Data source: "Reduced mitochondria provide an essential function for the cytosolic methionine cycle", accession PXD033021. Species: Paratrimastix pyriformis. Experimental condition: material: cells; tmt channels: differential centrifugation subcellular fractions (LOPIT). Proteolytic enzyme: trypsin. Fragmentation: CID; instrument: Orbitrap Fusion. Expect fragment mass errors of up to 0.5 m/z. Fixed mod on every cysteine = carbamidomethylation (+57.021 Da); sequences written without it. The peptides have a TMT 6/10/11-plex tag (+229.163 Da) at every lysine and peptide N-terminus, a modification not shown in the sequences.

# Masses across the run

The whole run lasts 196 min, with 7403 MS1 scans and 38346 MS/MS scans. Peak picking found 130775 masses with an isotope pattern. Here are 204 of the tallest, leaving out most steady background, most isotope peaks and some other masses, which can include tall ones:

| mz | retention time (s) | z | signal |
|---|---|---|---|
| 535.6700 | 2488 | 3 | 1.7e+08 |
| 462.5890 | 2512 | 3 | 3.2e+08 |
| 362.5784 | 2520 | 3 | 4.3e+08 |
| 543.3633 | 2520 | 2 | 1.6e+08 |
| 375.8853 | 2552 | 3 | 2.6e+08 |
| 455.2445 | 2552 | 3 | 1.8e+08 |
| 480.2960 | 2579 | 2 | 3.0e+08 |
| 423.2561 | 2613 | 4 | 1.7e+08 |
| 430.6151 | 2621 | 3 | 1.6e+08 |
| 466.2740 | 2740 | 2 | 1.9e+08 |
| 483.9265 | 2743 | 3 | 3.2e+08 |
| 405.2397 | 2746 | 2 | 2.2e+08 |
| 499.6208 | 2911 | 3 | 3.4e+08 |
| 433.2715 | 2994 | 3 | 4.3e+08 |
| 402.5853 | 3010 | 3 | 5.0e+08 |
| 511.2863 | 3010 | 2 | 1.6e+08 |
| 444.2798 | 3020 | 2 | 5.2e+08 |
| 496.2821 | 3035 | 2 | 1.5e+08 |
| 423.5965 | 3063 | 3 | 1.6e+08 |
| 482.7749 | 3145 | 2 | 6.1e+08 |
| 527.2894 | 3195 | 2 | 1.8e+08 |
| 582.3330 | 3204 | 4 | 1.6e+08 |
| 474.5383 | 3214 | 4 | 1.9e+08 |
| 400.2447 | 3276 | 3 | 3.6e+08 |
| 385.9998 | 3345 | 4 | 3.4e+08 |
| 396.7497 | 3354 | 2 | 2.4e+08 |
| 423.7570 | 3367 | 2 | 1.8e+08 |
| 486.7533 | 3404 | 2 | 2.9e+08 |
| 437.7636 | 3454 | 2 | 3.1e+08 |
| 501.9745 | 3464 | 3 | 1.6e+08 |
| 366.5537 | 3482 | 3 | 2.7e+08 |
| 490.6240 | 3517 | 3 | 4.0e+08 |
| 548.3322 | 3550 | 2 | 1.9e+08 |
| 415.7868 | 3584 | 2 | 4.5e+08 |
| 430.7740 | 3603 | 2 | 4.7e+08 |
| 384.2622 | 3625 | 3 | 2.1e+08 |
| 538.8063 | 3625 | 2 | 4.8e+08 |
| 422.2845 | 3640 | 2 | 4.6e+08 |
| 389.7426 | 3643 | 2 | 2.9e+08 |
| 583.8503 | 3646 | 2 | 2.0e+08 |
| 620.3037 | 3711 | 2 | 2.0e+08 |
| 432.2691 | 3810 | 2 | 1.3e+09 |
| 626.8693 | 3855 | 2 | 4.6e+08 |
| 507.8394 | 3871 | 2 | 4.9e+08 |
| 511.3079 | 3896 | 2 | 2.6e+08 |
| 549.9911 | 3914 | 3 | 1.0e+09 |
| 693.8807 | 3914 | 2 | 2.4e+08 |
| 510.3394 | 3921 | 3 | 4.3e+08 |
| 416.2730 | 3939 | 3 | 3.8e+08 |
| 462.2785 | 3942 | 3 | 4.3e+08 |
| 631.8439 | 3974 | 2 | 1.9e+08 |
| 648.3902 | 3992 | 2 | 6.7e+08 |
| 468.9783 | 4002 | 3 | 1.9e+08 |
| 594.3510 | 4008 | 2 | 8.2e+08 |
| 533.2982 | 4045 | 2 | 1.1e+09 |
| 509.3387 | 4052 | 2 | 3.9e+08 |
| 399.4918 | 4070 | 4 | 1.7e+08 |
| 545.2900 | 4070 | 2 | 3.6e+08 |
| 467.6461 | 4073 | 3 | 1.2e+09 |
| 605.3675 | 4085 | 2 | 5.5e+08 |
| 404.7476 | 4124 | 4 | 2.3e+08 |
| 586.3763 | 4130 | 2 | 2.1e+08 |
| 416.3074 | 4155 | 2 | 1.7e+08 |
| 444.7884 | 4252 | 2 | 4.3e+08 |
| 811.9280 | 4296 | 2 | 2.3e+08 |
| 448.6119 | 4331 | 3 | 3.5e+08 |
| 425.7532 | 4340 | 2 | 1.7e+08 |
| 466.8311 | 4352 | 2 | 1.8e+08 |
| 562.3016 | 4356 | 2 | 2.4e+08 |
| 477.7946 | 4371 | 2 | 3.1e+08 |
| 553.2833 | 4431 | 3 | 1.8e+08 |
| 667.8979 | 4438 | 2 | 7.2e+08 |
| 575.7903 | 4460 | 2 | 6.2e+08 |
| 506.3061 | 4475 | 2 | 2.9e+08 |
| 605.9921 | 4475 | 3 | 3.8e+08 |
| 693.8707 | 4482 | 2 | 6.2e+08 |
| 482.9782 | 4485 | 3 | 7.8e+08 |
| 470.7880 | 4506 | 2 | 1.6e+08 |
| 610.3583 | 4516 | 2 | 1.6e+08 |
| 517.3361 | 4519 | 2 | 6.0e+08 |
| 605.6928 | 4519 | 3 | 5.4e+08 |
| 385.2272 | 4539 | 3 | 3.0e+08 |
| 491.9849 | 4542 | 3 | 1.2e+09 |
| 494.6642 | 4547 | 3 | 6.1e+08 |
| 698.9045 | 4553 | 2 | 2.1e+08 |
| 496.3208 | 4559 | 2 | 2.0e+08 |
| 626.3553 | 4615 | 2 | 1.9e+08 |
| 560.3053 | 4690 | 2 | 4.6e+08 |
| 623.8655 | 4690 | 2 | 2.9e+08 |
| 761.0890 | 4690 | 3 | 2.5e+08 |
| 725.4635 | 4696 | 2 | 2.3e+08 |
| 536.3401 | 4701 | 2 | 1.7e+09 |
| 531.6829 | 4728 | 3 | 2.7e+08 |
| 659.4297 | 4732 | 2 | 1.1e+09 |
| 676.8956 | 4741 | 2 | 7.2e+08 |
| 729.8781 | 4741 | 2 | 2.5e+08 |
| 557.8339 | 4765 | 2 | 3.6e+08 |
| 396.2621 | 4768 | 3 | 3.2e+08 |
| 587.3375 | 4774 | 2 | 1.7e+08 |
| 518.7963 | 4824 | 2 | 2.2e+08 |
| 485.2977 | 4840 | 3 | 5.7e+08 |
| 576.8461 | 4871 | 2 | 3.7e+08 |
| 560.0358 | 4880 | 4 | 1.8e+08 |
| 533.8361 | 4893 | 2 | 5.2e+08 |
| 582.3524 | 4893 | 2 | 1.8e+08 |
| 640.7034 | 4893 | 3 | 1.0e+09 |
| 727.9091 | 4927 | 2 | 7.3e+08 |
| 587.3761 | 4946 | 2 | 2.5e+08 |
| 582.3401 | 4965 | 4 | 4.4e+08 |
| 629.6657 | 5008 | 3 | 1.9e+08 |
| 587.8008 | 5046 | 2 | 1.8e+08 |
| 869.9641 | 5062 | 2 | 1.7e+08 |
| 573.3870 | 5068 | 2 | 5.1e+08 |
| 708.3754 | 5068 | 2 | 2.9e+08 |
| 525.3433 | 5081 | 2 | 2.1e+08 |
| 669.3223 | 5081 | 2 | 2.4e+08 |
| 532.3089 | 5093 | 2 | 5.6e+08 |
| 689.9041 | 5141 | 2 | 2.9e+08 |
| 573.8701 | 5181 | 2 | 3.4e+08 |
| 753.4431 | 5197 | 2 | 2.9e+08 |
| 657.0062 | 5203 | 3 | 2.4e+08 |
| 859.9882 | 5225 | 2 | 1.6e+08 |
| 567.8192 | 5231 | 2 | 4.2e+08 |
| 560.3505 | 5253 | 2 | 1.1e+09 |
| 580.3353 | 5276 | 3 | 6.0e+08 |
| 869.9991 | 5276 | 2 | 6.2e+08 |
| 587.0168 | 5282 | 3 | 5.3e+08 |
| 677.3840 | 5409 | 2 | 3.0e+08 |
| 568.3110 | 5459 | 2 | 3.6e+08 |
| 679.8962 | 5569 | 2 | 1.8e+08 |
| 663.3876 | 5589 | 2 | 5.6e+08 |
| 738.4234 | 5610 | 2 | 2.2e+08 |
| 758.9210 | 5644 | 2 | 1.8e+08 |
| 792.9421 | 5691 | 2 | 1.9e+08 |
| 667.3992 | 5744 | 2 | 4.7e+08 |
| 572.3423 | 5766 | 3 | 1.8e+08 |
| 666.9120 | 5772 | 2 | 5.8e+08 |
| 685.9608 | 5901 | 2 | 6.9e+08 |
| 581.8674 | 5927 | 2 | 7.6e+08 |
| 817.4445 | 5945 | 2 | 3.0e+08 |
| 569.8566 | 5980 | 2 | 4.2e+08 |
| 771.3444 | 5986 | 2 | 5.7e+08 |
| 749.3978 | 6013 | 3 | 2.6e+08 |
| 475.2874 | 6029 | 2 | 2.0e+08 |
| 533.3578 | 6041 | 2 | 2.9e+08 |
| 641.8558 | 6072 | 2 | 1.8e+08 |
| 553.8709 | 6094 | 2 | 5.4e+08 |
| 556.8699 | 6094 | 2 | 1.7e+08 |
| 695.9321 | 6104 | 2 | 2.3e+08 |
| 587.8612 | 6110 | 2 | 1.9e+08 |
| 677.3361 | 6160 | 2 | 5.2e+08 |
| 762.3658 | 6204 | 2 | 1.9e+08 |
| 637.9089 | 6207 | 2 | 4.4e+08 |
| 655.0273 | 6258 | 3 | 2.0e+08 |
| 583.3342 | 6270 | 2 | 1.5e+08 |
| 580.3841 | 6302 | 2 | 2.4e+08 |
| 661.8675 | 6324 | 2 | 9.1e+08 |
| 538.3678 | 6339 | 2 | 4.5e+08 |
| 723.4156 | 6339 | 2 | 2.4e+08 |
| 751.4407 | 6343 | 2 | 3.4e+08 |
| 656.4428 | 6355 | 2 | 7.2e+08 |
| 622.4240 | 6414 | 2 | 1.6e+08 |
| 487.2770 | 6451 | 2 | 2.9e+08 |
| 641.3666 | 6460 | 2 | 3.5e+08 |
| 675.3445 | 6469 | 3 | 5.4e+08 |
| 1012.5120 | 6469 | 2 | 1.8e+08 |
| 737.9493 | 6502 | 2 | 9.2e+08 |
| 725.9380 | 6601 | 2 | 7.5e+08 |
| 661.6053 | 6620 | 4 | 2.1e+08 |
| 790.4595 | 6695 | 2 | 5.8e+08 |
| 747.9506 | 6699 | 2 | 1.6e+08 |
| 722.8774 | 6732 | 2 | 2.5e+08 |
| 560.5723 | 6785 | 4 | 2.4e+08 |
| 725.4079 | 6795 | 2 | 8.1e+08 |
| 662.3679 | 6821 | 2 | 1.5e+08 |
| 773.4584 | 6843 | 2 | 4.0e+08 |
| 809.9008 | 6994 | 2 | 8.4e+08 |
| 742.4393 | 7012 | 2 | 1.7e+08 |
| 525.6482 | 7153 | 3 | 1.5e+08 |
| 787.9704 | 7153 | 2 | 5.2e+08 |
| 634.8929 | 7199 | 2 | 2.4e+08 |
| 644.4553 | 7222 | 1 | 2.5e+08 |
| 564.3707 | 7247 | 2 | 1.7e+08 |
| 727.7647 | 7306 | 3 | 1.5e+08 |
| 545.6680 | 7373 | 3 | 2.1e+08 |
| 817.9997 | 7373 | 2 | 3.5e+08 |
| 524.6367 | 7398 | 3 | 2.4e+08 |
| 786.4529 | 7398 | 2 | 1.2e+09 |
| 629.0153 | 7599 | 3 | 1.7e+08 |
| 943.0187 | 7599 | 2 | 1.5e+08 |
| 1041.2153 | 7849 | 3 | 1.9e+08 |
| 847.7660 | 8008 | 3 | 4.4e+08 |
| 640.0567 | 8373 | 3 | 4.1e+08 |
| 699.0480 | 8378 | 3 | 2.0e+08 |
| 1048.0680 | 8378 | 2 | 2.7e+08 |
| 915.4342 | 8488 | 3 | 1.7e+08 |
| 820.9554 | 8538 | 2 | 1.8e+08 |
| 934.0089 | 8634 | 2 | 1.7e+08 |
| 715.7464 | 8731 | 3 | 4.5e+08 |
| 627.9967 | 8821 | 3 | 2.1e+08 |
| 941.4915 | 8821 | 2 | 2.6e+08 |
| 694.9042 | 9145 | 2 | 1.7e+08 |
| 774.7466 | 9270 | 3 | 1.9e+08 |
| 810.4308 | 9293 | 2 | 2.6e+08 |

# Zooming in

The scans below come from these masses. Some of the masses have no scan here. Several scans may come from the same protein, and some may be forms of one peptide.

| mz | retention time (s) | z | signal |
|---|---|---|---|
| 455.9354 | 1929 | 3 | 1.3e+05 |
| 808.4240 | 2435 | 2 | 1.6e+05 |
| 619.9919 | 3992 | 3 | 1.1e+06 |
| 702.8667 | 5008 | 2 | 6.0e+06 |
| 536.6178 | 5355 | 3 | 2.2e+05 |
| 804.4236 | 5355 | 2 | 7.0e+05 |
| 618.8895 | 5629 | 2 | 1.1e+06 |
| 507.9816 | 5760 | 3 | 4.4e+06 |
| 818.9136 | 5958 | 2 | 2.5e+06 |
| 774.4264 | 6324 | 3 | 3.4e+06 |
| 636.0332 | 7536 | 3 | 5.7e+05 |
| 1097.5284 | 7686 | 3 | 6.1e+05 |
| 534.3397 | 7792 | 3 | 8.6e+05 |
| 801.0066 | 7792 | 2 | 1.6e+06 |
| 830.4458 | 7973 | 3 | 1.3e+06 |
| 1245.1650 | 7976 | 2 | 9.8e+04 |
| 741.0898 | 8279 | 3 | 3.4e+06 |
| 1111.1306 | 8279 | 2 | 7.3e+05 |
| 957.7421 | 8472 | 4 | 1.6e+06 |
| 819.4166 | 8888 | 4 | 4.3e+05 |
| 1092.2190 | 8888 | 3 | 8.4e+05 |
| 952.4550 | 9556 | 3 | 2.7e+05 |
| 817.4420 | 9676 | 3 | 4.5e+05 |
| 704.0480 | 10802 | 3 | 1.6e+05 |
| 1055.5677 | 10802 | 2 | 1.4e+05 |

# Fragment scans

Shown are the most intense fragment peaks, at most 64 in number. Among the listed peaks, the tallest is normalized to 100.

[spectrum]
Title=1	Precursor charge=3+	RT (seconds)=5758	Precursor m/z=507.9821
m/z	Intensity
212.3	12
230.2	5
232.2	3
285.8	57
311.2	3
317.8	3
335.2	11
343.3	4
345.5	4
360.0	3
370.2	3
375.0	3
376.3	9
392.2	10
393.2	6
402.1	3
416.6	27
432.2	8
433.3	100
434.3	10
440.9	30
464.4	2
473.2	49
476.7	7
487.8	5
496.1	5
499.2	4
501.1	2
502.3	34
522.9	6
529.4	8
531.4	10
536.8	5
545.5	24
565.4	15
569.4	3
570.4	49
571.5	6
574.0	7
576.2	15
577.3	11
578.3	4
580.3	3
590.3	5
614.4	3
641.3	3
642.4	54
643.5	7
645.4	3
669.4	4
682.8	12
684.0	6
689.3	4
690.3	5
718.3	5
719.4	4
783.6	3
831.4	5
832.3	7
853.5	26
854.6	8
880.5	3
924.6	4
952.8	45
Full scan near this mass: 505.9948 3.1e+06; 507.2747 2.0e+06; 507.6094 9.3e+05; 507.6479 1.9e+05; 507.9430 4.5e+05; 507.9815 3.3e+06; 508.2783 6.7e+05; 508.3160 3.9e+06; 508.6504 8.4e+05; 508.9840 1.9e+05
Match: LWIPNVHGK (prob. 0.99)
Annotated peaks:
y3^2+: 285.8
y4^2+: 335.2
b1: 343.3
y1: 376.3
y5^2+: 392.2
y2: 433.3
y2 13C: 434.3
y6^2+: 440.9
p-18^3+: 502.3
b2: 529.4
b7^2+: 545.5
y3: 570.4
y3 13C: 571.5
b8^2+: 574.0
y8^2+: 590.3
a3: 614.4
b3: 642.4
b3 13C: 643.5
y4: 669.4
y5: 783.6
b5: 853.5
b5 13C: 854.6
y6: 880.5

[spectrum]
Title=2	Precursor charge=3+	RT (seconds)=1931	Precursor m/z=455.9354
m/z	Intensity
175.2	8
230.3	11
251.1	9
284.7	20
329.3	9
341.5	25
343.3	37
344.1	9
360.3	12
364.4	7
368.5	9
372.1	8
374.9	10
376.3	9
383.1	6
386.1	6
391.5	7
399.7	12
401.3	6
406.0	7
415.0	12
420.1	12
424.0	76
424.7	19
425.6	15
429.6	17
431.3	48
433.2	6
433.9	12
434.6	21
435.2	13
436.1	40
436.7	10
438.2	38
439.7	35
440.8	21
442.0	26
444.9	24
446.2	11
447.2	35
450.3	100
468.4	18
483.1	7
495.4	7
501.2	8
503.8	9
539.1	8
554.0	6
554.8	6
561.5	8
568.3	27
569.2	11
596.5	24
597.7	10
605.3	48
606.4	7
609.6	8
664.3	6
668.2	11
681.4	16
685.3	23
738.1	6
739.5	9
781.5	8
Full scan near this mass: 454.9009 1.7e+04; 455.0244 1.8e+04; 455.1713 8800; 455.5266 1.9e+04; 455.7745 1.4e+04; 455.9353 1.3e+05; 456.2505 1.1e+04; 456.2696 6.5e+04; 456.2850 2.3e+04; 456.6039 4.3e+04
Match: RVAELHAQGR (prob. 0.99)
Annotated peaks:
y1: 175.2
y5^2+: 284.7
y6^2+: 341.5
b4^2+: 343.3
y3: 360.3
b1: 386.1
b5^2+: 399.7
y7^2+: 406.0
y4: 431.3
p-18^3+: 450.3
b7^2+: 503.8
y5: 568.3
y5 13C: 569.2
b9^2+: 596.5
y6: 681.4
b4: 685.3
b5-17: 781.5

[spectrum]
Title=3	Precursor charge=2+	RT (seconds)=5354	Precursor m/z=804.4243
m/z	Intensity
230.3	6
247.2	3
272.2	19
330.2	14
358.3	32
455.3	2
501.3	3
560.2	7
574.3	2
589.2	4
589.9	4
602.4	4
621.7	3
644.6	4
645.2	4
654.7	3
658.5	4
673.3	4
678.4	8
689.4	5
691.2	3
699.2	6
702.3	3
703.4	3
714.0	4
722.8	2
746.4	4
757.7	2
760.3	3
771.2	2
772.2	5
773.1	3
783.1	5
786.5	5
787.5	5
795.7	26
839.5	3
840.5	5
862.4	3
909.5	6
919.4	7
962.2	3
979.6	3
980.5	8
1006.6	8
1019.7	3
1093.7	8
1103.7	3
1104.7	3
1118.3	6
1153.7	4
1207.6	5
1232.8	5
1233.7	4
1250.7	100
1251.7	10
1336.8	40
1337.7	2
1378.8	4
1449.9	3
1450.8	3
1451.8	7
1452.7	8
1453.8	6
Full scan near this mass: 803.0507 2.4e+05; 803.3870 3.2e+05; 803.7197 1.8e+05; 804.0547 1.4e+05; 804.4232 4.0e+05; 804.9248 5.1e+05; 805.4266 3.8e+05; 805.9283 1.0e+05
Match: QPFSGYALNEPR (prob. 0.99)
Annotated peaks:
y2: 272.2
a1: 330.2
b1: 358.3
b2: 455.3
a3: 574.3
b3: 602.4
b4: 689.4
b5: 746.4
p-18^2+: 795.7
y7: 862.4
b6: 909.5
y8: 919.4
b7: 980.5
y9: 1006.6
b8: 1093.7
y10: 1153.7
b9: 1207.6
y11-18: 1232.8
y11: 1250.7
y11 13C: 1251.7
b10: 1336.8
b10 13C: 1337.7

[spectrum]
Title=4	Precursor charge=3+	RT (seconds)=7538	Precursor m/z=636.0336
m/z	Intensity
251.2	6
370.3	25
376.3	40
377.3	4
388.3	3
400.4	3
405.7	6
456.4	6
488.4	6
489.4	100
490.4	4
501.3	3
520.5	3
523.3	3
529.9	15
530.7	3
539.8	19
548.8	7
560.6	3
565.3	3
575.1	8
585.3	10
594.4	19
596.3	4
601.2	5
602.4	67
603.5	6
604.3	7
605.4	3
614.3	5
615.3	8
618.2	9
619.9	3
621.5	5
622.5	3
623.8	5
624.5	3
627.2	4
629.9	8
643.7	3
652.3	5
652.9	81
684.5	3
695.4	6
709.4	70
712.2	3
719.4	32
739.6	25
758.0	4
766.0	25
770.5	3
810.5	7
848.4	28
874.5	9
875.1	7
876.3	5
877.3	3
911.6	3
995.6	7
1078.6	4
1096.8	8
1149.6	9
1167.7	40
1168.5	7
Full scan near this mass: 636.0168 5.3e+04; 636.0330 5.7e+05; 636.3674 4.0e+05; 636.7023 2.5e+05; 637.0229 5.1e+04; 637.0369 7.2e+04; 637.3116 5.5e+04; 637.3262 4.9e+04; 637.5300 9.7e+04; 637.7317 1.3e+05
Match: GLGFDEFTAHLIK (prob. 0.99)
Annotated peaks:
y4^2+: 370.3
y1: 376.3
y1 13C: 377.3
b2: 400.4
y6^2+: 456.4
y2: 489.4
y2 13C: 490.4
y7^2+: 529.9
b8-18^2+: 539.8
b8^2+: 548.8
y8-18^2+ or y3-17: 585.3
y8^2+: 594.4
y3: 602.4
y3 13C: 603.5
b4: 604.3
b4 13C: 605.4
b10^2+: 652.9
b11^2+: 709.4
b5: 719.4
y4: 739.6
b12^2+: 766.0
b6: 848.4
y6: 911.6
b7: 995.6
b8-18: 1078.6
b9-18: 1149.6
b9: 1167.7
b9 13C: 1168.5

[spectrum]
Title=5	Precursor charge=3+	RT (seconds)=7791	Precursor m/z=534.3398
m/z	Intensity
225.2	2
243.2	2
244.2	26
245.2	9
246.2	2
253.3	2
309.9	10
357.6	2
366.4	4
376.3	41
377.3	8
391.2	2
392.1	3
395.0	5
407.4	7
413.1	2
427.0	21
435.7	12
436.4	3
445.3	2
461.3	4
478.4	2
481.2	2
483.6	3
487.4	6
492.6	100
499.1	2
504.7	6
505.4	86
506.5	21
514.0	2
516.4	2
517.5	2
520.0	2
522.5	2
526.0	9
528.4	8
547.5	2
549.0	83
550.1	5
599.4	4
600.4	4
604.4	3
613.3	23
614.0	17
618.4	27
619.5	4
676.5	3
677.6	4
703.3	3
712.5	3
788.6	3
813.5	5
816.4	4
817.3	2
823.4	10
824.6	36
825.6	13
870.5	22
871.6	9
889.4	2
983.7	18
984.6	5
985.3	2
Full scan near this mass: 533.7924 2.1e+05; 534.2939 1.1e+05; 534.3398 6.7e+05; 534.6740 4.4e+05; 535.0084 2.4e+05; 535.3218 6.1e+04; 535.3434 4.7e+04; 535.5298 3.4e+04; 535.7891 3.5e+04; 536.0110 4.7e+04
Match: IQQLTGLLEK (prob. 0.99)
Annotated peaks:
y2^2+: 253.3
y3^2+: 309.9
y1: 376.3
y1 13C: 377.3
y5^2+: 395.0
b5^2+: 407.4
b6-18^2+: 427.0
b6^2+: 435.7
y6^2+: 445.3
y2-18: 487.4
b7^2+: 492.6
y2: 505.4
y2 13C: 506.5
p-18^3+: 528.4
b8^2+: 549.0
b3: 599.4
y3-18: 600.4
b9-18^2+: 604.4
b9^2+: 613.3
y3: 618.4
y3 13C: 619.5
b4: 712.5
y5: 788.6
b5: 813.5
b6: 870.5
b6 13C: 871.6
b7: 983.7
b7 13C: 984.6

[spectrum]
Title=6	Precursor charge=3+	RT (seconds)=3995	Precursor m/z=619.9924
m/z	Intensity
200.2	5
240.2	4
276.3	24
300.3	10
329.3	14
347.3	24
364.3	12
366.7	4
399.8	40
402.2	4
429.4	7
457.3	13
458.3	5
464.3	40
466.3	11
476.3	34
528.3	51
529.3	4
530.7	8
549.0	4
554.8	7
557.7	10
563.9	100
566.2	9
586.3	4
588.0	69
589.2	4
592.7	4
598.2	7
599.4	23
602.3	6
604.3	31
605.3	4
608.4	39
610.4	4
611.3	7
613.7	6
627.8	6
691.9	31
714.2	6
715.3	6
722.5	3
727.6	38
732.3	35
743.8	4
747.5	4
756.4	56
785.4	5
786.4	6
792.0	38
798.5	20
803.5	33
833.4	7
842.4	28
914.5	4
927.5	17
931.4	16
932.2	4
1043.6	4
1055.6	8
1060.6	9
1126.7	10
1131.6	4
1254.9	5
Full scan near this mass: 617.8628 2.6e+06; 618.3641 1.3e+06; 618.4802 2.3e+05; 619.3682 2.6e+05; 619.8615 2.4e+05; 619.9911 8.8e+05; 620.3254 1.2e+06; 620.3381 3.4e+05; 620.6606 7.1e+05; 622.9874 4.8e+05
Match: AGAVAQAEQAQQEATR (prob. 0.99)
Annotated peaks:
y2: 276.3
b5^2+: 300.3
y3-18: 329.3
y3: 347.3
b6^2+: 364.3
y6^2+: 366.7
b7^2+: 399.8
y7^2+: 402.2
b3: 429.4
y8-18^2+: 457.3
b8^2+: 464.3
y8^2+: 466.3
y4: 476.3
b4 or b9^2+: 528.3
y9^2+: 530.7
b10-18^2+: 554.8
y10-18^2+ or y10-17^2+: 557.7
b10^2+: 563.9
y10^2+: 566.2
y5-18: 586.3
b5: 599.4
y5: 604.3
y5 13C: 605.3
b11^2+: 627.8
b12^2+: 691.9
b6: 727.6
y6: 732.3
b13-18^2+: 747.5
b13^2+: 756.4
y7-18: 785.4
y7-17: 786.4
b14^2+: 792.0
b7: 798.5
y7: 803.5
b15^2+: 842.4
b8: 927.5
y8: 931.4
y8 13C: 932.2
b9: 1055.6
y9: 1060.6
b10: 1126.7
y10: 1131.6
b11: 1254.9

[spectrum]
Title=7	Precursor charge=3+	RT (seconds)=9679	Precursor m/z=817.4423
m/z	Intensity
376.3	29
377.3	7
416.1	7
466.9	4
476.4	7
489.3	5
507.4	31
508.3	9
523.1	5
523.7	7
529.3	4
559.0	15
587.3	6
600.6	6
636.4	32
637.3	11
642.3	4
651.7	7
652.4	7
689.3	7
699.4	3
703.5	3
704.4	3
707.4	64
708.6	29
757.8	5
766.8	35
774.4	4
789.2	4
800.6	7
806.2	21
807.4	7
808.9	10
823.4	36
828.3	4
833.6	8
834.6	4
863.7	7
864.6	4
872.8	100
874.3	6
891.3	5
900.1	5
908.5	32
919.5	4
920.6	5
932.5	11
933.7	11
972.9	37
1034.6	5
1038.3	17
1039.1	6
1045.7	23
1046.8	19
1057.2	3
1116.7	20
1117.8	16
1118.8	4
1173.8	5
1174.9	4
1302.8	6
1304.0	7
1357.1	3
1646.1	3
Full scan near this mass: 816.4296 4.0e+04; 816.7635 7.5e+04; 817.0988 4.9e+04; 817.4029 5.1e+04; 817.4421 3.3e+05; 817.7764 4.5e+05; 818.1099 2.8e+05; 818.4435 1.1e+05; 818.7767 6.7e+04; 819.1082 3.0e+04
Match: VFPMEVIAGENDLVAEMK (prob. 0.99)
Annotated peaks:
y1: 376.3
y1 13C: 377.3
b2: 476.4
y2-18: 489.3
y2: 507.4
y2 13C: 508.3
b8^2+: 559.0
b9^2+: 587.3
y3: 636.4
y3 13C: 637.3
y11^2+: 703.5
y4: 707.4
b12^2+: 766.8
y13-18^2+: 800.6
y5: 806.2
y5 13C: 807.4
b13^2+: 823.4
b5: 833.6
b5 13C: 834.6
b14^2+: 872.8
y14^2+: 874.3
b15^2+: 908.5
y6: 919.5
b6: 932.5
b16^2+: 972.9
y7: 1034.6
b17^2+: 1038.3
b7: 1045.7
b8: 1116.7
b8 13C: 1117.8
b9: 1173.8
b9 13C: 1174.9
b10: 1302.8

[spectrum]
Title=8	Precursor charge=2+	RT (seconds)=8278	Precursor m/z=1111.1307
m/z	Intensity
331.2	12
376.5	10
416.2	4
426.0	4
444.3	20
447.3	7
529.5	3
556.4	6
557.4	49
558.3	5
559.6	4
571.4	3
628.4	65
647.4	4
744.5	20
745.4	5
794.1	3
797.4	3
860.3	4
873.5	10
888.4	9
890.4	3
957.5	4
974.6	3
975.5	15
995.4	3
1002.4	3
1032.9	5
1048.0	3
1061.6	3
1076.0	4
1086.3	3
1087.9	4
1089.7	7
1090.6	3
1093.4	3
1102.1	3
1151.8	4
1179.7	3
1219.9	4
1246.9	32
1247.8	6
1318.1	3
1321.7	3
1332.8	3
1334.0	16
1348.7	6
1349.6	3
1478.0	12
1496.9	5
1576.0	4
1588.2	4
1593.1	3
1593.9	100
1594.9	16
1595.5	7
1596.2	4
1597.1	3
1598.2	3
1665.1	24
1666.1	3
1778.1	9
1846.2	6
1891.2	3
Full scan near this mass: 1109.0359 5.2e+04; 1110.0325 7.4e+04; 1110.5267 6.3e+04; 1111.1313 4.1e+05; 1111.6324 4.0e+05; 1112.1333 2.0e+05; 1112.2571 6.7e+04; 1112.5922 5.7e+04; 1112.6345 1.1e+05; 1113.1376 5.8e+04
Match: TLLAPYSPFEEPSLAK (prob. 0.99)
Annotated peaks:
b1: 331.2
y1: 376.5
a2: 416.2
b2: 444.3
y2: 447.3
a3: 529.5
b3: 557.4
b3 13C: 558.3
b4: 628.4
y4: 647.4
y5: 744.5
y5 13C: 745.4
y12^2+: 797.4
y6: 873.5
b6: 888.4
b7-18: 957.5
b7: 975.5
y7: 1002.4
p-18^2+: 1102.1
b9: 1219.9
y9: 1246.9
y9 13C: 1247.8
y10: 1334.0
b10: 1348.7
b10 13C: 1349.6
b11: 1478.0
y11: 1496.9
y12-18: 1576.0
y12: 1593.9
y12 13C: 1594.9
y13: 1665.1
y13 13C: 1666.1
y14: 1778.1
b15: 1846.2
y15: 1891.2

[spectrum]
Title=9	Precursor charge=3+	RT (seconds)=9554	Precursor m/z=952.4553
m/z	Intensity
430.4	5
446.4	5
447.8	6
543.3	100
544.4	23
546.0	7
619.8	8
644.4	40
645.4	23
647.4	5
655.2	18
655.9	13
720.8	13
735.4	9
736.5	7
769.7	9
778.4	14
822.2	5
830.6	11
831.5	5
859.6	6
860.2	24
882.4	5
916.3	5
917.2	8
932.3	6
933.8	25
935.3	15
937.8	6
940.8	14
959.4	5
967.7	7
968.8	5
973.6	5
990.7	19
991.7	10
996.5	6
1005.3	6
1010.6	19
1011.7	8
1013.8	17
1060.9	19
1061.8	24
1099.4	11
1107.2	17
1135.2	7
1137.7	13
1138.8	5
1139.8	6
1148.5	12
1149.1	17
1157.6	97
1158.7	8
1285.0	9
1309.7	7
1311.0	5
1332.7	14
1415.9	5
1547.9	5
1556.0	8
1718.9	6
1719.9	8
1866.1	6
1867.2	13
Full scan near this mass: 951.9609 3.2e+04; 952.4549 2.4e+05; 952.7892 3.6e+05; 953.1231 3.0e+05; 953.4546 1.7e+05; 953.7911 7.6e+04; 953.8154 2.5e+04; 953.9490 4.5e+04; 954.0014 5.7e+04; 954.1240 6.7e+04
Match: VTGTFFQNNAMDYFCWTPGTIR (prob. 0.99)
Annotated peaks:
b2: 430.4
y4: 446.4
y5: 543.3
y5 13C: 544.4
y6: 644.4
b11^2+: 720.8
b5: 735.4
b12^2+: 778.4
y7: 830.6
y7 13C: 831.5
b13^2+: 860.2
b6: 882.4
b14^2+: 933.8
y8-17: 973.6
y8: 990.7
y8 13C: 991.7
b7: 1010.6
b7 13C: 1011.7
b15^2+: 1013.8
y17^2+: 1060.9
y9: 1137.7
y9 13C: 1138.8
b20^2+: 1285.0
b10: 1309.7
y11: 1415.9
b12: 1556.0
b13: 1718.9
b13 13C: 1719.9
b14: 1866.1

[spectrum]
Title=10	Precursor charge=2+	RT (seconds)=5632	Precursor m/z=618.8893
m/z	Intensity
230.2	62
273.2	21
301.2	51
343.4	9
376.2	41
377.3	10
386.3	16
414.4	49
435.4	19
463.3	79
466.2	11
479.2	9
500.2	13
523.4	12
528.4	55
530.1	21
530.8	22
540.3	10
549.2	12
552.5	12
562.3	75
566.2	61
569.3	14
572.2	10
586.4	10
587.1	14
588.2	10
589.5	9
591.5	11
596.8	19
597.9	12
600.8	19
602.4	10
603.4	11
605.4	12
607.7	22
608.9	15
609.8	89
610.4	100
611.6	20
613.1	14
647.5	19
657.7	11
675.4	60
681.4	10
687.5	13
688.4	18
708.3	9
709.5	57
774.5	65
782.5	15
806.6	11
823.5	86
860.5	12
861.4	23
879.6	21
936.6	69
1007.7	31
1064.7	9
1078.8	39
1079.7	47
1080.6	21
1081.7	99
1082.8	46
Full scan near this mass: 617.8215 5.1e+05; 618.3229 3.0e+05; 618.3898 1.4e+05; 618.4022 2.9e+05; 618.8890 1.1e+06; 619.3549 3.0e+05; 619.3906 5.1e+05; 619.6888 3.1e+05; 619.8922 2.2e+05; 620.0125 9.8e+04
Match: FANLVSK (prob. 0.65)
Annotated peaks:
y1: 376.2
y2: 463.3
y3: 562.3
p-18^2+: 609.8
y4 or b4: 675.4
b5: 774.5
y6: 860.5
b6: 861.4

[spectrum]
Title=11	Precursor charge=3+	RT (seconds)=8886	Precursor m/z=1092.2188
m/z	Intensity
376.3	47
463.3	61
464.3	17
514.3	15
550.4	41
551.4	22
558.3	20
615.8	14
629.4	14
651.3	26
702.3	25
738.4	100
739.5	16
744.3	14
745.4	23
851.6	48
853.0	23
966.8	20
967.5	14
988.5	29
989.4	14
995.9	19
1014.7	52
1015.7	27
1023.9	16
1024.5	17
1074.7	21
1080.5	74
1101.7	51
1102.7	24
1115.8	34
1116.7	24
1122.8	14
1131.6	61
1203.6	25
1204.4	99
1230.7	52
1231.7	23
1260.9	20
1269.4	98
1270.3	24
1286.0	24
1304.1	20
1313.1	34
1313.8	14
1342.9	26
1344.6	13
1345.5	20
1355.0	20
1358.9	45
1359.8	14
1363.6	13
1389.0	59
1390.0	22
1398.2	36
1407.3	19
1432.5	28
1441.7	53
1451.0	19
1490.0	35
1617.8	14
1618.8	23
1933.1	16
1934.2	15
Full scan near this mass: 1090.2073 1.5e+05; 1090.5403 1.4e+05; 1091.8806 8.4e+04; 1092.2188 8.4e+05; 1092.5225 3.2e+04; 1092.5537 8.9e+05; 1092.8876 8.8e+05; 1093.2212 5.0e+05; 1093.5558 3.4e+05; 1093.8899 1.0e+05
Match: QTVADEDIEQMQSDLGGLTYLSTSSK (prob. 0.99)
Annotated peaks:
y1: 376.3
y2: 463.3
y2 13C: 464.3
y3: 550.4
b3 or y8^2+: 558.3
b4: 629.4
y4: 651.3
y5: 738.4
y5 13C: 739.5
b5: 744.3
y6: 851.6
b13^2+: 853.0
b7: 988.5
b7 13C: 989.4
b16^2+: 995.9
y7: 1014.7
y7 13C: 1015.7
b18^2+: 1080.5
b8: 1101.7
b8 13C: 1102.7
y8: 1115.8
y8 13C: 1116.7
b20-18^2+: 1203.6
b9: 1230.7
b9 13C: 1231.7
b21^2+: 1269.4
y10: 1286.0
b22^2+: 1313.1
y11: 1342.9
b10: 1358.9
b10 13C: 1359.8
b23^2+: 1363.6
b11: 1490.0
b12: 1617.8
b15: 1933.1
b15 13C: 1934.2

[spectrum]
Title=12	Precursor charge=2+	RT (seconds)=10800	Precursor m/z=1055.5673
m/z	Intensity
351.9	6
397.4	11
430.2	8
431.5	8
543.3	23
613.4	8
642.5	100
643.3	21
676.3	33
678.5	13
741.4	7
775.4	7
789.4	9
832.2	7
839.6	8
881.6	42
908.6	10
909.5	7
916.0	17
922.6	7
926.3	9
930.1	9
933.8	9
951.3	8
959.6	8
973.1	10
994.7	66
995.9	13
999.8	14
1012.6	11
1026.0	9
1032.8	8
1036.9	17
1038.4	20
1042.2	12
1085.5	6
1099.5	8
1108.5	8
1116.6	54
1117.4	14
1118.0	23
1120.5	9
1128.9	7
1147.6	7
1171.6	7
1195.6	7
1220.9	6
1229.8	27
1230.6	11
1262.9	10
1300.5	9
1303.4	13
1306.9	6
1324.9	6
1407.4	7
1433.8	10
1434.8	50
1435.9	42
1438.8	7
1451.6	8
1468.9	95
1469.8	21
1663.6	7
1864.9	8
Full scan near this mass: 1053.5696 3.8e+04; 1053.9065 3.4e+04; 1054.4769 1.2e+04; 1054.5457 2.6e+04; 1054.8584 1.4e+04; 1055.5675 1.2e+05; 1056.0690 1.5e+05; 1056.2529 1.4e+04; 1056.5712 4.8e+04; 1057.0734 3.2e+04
Match: AELVPAALPDDLPADINF (prob. 0.90)
Annotated peaks:
b2: 430.2
b3: 543.3
b4: 642.5
b4 13C: 643.3
y6: 676.3
y7: 789.4
b7: 881.6
b8: 994.7
y10-17: 1099.5
y10: 1116.6
y10 13C: 1117.4
y11: 1229.8
b12: 1434.8
b12 13C: 1435.9
y14-17: 1451.6
y14: 1468.9
y14 13C: 1469.8

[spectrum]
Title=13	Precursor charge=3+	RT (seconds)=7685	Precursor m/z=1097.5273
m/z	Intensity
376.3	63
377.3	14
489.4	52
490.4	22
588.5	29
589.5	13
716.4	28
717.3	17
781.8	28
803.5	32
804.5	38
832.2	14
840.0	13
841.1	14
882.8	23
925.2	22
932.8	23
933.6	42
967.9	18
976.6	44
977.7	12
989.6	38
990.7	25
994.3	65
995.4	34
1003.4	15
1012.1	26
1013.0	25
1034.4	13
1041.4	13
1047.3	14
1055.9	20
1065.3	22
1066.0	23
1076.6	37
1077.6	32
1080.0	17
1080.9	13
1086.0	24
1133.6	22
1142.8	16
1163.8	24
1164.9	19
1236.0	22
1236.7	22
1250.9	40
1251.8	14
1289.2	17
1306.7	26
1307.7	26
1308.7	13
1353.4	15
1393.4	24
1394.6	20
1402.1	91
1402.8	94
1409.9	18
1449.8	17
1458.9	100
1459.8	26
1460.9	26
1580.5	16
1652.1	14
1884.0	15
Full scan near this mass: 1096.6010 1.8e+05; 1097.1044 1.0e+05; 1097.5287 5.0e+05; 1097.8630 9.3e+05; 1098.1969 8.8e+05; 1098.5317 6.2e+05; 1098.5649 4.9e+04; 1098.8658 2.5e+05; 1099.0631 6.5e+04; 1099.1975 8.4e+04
Match: VTCECDPSQSWTTTSASSSWSQVLK (prob. 0.99)
Annotated peaks:
y1: 376.3
y1 13C: 377.3
y2: 489.4
y2 13C: 490.4
y3: 588.5
y3 13C: 589.5
y4: 716.4
y4 13C: 717.3
y5: 803.5
b12-18^2+: 832.2
b12^2+: 841.1
b15-18^2+: 976.6
y6: 989.6
y6 13C: 990.7
b6: 994.3
b6 13C: 995.4
b16-18^2+: 1012.1
y7: 1076.6
y7 13C: 1077.6
b19-18^2+: 1142.8
y9: 1250.9
y9 13C: 1251.8
b9: 1306.7
b9 13C: 1307.7

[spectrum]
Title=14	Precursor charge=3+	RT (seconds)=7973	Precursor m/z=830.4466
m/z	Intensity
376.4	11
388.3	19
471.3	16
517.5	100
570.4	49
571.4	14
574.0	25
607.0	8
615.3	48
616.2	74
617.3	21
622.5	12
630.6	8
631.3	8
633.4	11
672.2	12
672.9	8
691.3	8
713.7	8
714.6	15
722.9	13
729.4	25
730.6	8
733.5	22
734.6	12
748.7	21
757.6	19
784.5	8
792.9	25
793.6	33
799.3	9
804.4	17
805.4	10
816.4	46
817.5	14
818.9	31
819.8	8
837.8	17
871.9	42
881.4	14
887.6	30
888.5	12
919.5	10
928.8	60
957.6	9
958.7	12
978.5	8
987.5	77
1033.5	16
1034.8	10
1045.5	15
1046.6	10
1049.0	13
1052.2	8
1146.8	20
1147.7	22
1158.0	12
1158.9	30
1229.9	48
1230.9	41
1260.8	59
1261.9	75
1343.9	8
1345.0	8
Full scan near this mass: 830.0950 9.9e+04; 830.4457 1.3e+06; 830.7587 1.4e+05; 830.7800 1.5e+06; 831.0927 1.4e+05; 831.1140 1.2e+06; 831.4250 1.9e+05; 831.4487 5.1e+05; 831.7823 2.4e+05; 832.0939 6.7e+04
Match: GAIVYANDLNPSSAASLVENVR (prob. 0.99)
Annotated peaks:
y3: 388.3
b3: 471.3
y4: 517.5
b4: 570.4
b4 13C: 571.4
y12^2+: 615.3
b10^2+: 631.3
b12^2+: 722.9
y6: 729.4
y6 13C: 730.6
b5: 733.5
b5 13C: 734.6
b13-18^2+: 757.6
b6: 804.4
b6 13C: 805.4
y7: 816.4
y7 13C: 817.5
b15^2+: 837.8
b16^2+: 881.4
y8: 887.6
y8 13C: 888.5
b17-18^2+: 928.8
y9: 958.7
b18^2+: 987.5
b8: 1033.5
y10: 1045.5
y10 13C: 1046.6
b9: 1146.8
b21^2+: 1158.0
y12: 1229.9
y12 13C: 1230.9
b10: 1260.8
y13: 1343.9
y13 13C: 1345.0

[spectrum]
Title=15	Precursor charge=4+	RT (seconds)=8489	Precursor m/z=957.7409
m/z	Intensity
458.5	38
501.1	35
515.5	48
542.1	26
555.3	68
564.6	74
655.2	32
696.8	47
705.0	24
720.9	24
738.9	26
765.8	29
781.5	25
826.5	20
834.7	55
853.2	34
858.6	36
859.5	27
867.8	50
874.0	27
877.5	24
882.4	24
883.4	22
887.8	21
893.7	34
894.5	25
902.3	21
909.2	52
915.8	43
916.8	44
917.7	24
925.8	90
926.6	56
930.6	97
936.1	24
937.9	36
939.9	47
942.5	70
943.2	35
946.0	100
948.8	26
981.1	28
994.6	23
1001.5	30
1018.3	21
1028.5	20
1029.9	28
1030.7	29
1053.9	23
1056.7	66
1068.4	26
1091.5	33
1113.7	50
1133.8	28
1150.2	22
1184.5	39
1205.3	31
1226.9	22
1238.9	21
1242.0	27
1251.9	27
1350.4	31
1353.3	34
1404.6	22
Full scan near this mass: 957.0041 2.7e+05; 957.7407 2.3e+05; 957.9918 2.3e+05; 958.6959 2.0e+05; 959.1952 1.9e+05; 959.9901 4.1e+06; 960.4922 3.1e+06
Match: not identified

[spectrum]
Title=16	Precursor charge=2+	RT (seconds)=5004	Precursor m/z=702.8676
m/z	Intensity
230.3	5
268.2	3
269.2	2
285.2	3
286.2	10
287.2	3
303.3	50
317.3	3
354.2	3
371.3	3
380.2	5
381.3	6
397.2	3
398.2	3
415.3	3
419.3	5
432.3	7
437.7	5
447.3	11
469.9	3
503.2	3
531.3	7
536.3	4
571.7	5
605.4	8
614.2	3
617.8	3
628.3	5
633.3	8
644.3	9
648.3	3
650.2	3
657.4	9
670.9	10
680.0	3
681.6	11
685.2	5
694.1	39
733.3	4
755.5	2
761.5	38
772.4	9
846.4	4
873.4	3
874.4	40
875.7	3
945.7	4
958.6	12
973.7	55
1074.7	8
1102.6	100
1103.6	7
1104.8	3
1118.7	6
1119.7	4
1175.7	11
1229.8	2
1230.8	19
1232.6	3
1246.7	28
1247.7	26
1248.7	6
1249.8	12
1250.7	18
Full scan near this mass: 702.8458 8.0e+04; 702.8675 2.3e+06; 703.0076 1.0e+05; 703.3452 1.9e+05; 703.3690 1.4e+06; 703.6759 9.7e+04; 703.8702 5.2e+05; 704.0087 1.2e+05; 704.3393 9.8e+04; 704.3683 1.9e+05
Match: GCWQLVEQR (prob. 0.99)
Annotated peaks:
y2-18: 285.2
y2-17: 286.2
y2: 303.3
y3-17: 415.3
a2: 419.3
y3: 432.3
b2: 447.3
y4: 531.3
a3: 605.4
b3: 633.3
y5: 644.3
p-18^2+: 694.1
y6-17: 755.5
b4: 761.5
y6: 772.4
b5: 874.4
y7: 958.6
b6: 973.7
b7: 1102.6
b7 13C: 1103.6
y8: 1118.7
y8 13C: 1119.7
b8: 1230.8

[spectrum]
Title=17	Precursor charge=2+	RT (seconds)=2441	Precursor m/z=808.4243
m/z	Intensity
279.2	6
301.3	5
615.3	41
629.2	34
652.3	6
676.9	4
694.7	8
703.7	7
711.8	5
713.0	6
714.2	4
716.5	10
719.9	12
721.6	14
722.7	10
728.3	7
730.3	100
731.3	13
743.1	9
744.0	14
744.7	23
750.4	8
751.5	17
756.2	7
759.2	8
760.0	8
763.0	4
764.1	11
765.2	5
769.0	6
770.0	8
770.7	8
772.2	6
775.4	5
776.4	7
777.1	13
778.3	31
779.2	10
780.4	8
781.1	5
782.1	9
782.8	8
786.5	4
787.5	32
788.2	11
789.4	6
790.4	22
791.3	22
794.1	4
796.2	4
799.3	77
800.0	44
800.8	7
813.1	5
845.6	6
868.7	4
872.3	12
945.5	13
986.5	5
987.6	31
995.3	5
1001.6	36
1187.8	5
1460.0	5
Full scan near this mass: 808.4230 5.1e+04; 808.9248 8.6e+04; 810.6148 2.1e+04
Match: AQADESRPPPYR (prob. 0.70)
Annotated peaks:
b1: 301.3
b4: 615.3
y5: 629.2
a5: 716.5
b11^2+: 721.6
b5: 744.7
p-18^2+: 799.3
y7: 872.3
b7: 987.6
y8: 1001.6

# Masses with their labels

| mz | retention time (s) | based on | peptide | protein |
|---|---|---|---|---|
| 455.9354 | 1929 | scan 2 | RVAELHAQGR | tRNA (guanine(37)-N1)-methyltransferase (A0ABQ8USH8) |
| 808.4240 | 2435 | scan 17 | AQADESRPPPYR (uncertain) | GTP-binding protein YPTM1 (A0ABQ8U6T4), if the peptide is right |
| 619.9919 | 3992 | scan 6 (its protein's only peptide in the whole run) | AGAVAQAEQAQQEATR | Uncharacterized protein (A0ABQ8UIE3) (rests on one peptide) |
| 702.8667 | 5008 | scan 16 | GCWQLVEQR | Uncharacterized protein (A0ABQ8UJG4) |
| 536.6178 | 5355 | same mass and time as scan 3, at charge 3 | QPFSGYALNEPR | tRNA (guanine(37)-N1)-methyltransferase (A0ABQ8USH8) |
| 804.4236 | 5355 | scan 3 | QPFSGYALNEPR | tRNA (guanine(37)-N1)-methyltransferase (A0ABQ8USH8) |
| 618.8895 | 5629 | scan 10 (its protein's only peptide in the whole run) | FANLVSK (uncertain) | DNA-directed DNA polymerase (A0ABQ8U1K7), if the peptide is right (rests on one peptide) |
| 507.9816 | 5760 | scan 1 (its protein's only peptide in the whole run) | LWIPNVHGK | POC1 centriolar protein A (A0ABQ8UD82) (rests on one peptide) |
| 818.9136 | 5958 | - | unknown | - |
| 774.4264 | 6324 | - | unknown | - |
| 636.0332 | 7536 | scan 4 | GLGFDEFTAHLIK | GTP-binding protein YPTM1 (A0ABQ8U6T4) |
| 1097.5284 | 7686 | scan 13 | VTCECDPSQSWTTTSASSSWSQVLK | FYR N-terminal domain-containing protein (A0ABQ8U5L4) |
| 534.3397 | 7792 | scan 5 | IQQLTGLLEK | Cilia- and flagella-associated protein 57 (A0ABQ8UQG6) |
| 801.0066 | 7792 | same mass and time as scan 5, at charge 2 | IQQLTGLLEK | Cilia- and flagella-associated protein 57 (A0ABQ8UQG6) |
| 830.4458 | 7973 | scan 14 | GAIVYANDLNPSSAASLVENVR | tRNA (guanine(37)-N1)-methyltransferase (A0ABQ8USH8) |
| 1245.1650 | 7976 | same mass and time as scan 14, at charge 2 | GAIVYANDLNPSSAASLVENVR | tRNA (guanine(37)-N1)-methyltransferase (A0ABQ8USH8) |
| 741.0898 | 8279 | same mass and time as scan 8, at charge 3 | TLLAPYSPFEEPSLAK | Uncharacterized protein (A0ABQ8UJG4) |
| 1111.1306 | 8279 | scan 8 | TLLAPYSPFEEPSLAK | Uncharacterized protein (A0ABQ8UJG4) |
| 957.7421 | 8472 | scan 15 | unknown | - |
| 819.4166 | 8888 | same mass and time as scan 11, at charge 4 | QTVADEDIEQMQSDLGGLTYLSTSSK | GTP-binding protein YPTM1 (A0ABQ8U6T4) |
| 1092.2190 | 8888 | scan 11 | QTVADEDIEQMQSDLGGLTYLSTSSK | GTP-binding protein YPTM1 (A0ABQ8U6T4) |
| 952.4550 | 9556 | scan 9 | VTGTFFQNNAMDYFCWTPGTIR | Uncharacterized protein (A0ABQ8UJG4) |
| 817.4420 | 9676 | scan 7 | VFPMEVIAGENDLVAEMK | tRNA (guanine(37)-N1)-methyltransferase (A0ABQ8USH8) |
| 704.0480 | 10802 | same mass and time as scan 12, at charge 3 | AELVPAALPDDLPADINF | FYR N-terminal domain-containing protein (A0ABQ8U5L4) |
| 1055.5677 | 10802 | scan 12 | AELVPAALPDDLPADINF | FYR N-terminal domain-containing protein (A0ABQ8U5L4) |

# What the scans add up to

- Scans 2, 3, 7 and 14: 4 peptides of tRNA (guanine(37)-N1)-methyltransferase (PAPYR_1245, A0ABQ8USH8). These scans cover residues 53-64, 188-205, 259-280 and 373-382 of its 567 residues.
- Scans 4 and 11: 2 peptides of GTP-binding protein YPTM1 (PAPYR_11336, A0ABQ8U6T4). These scans cover residues 188-213 and 215-227 of its 239 residues. Scan 17 may belong here too.
- Scans 8, 9 and 16: 3 peptides of Uncharacterized protein (PAPYR_4674, A0ABQ8UJG4). These scans cover residues 72-87, 341-349 and 468-489 of its 595 residues.
- Scans 12 and 13: 2 peptides of FYR N-terminal domain-containing protein (PAPYR_10610, A0ABQ8U5L4). These scans cover residues 122-139 and 203-227 of its 283 residues.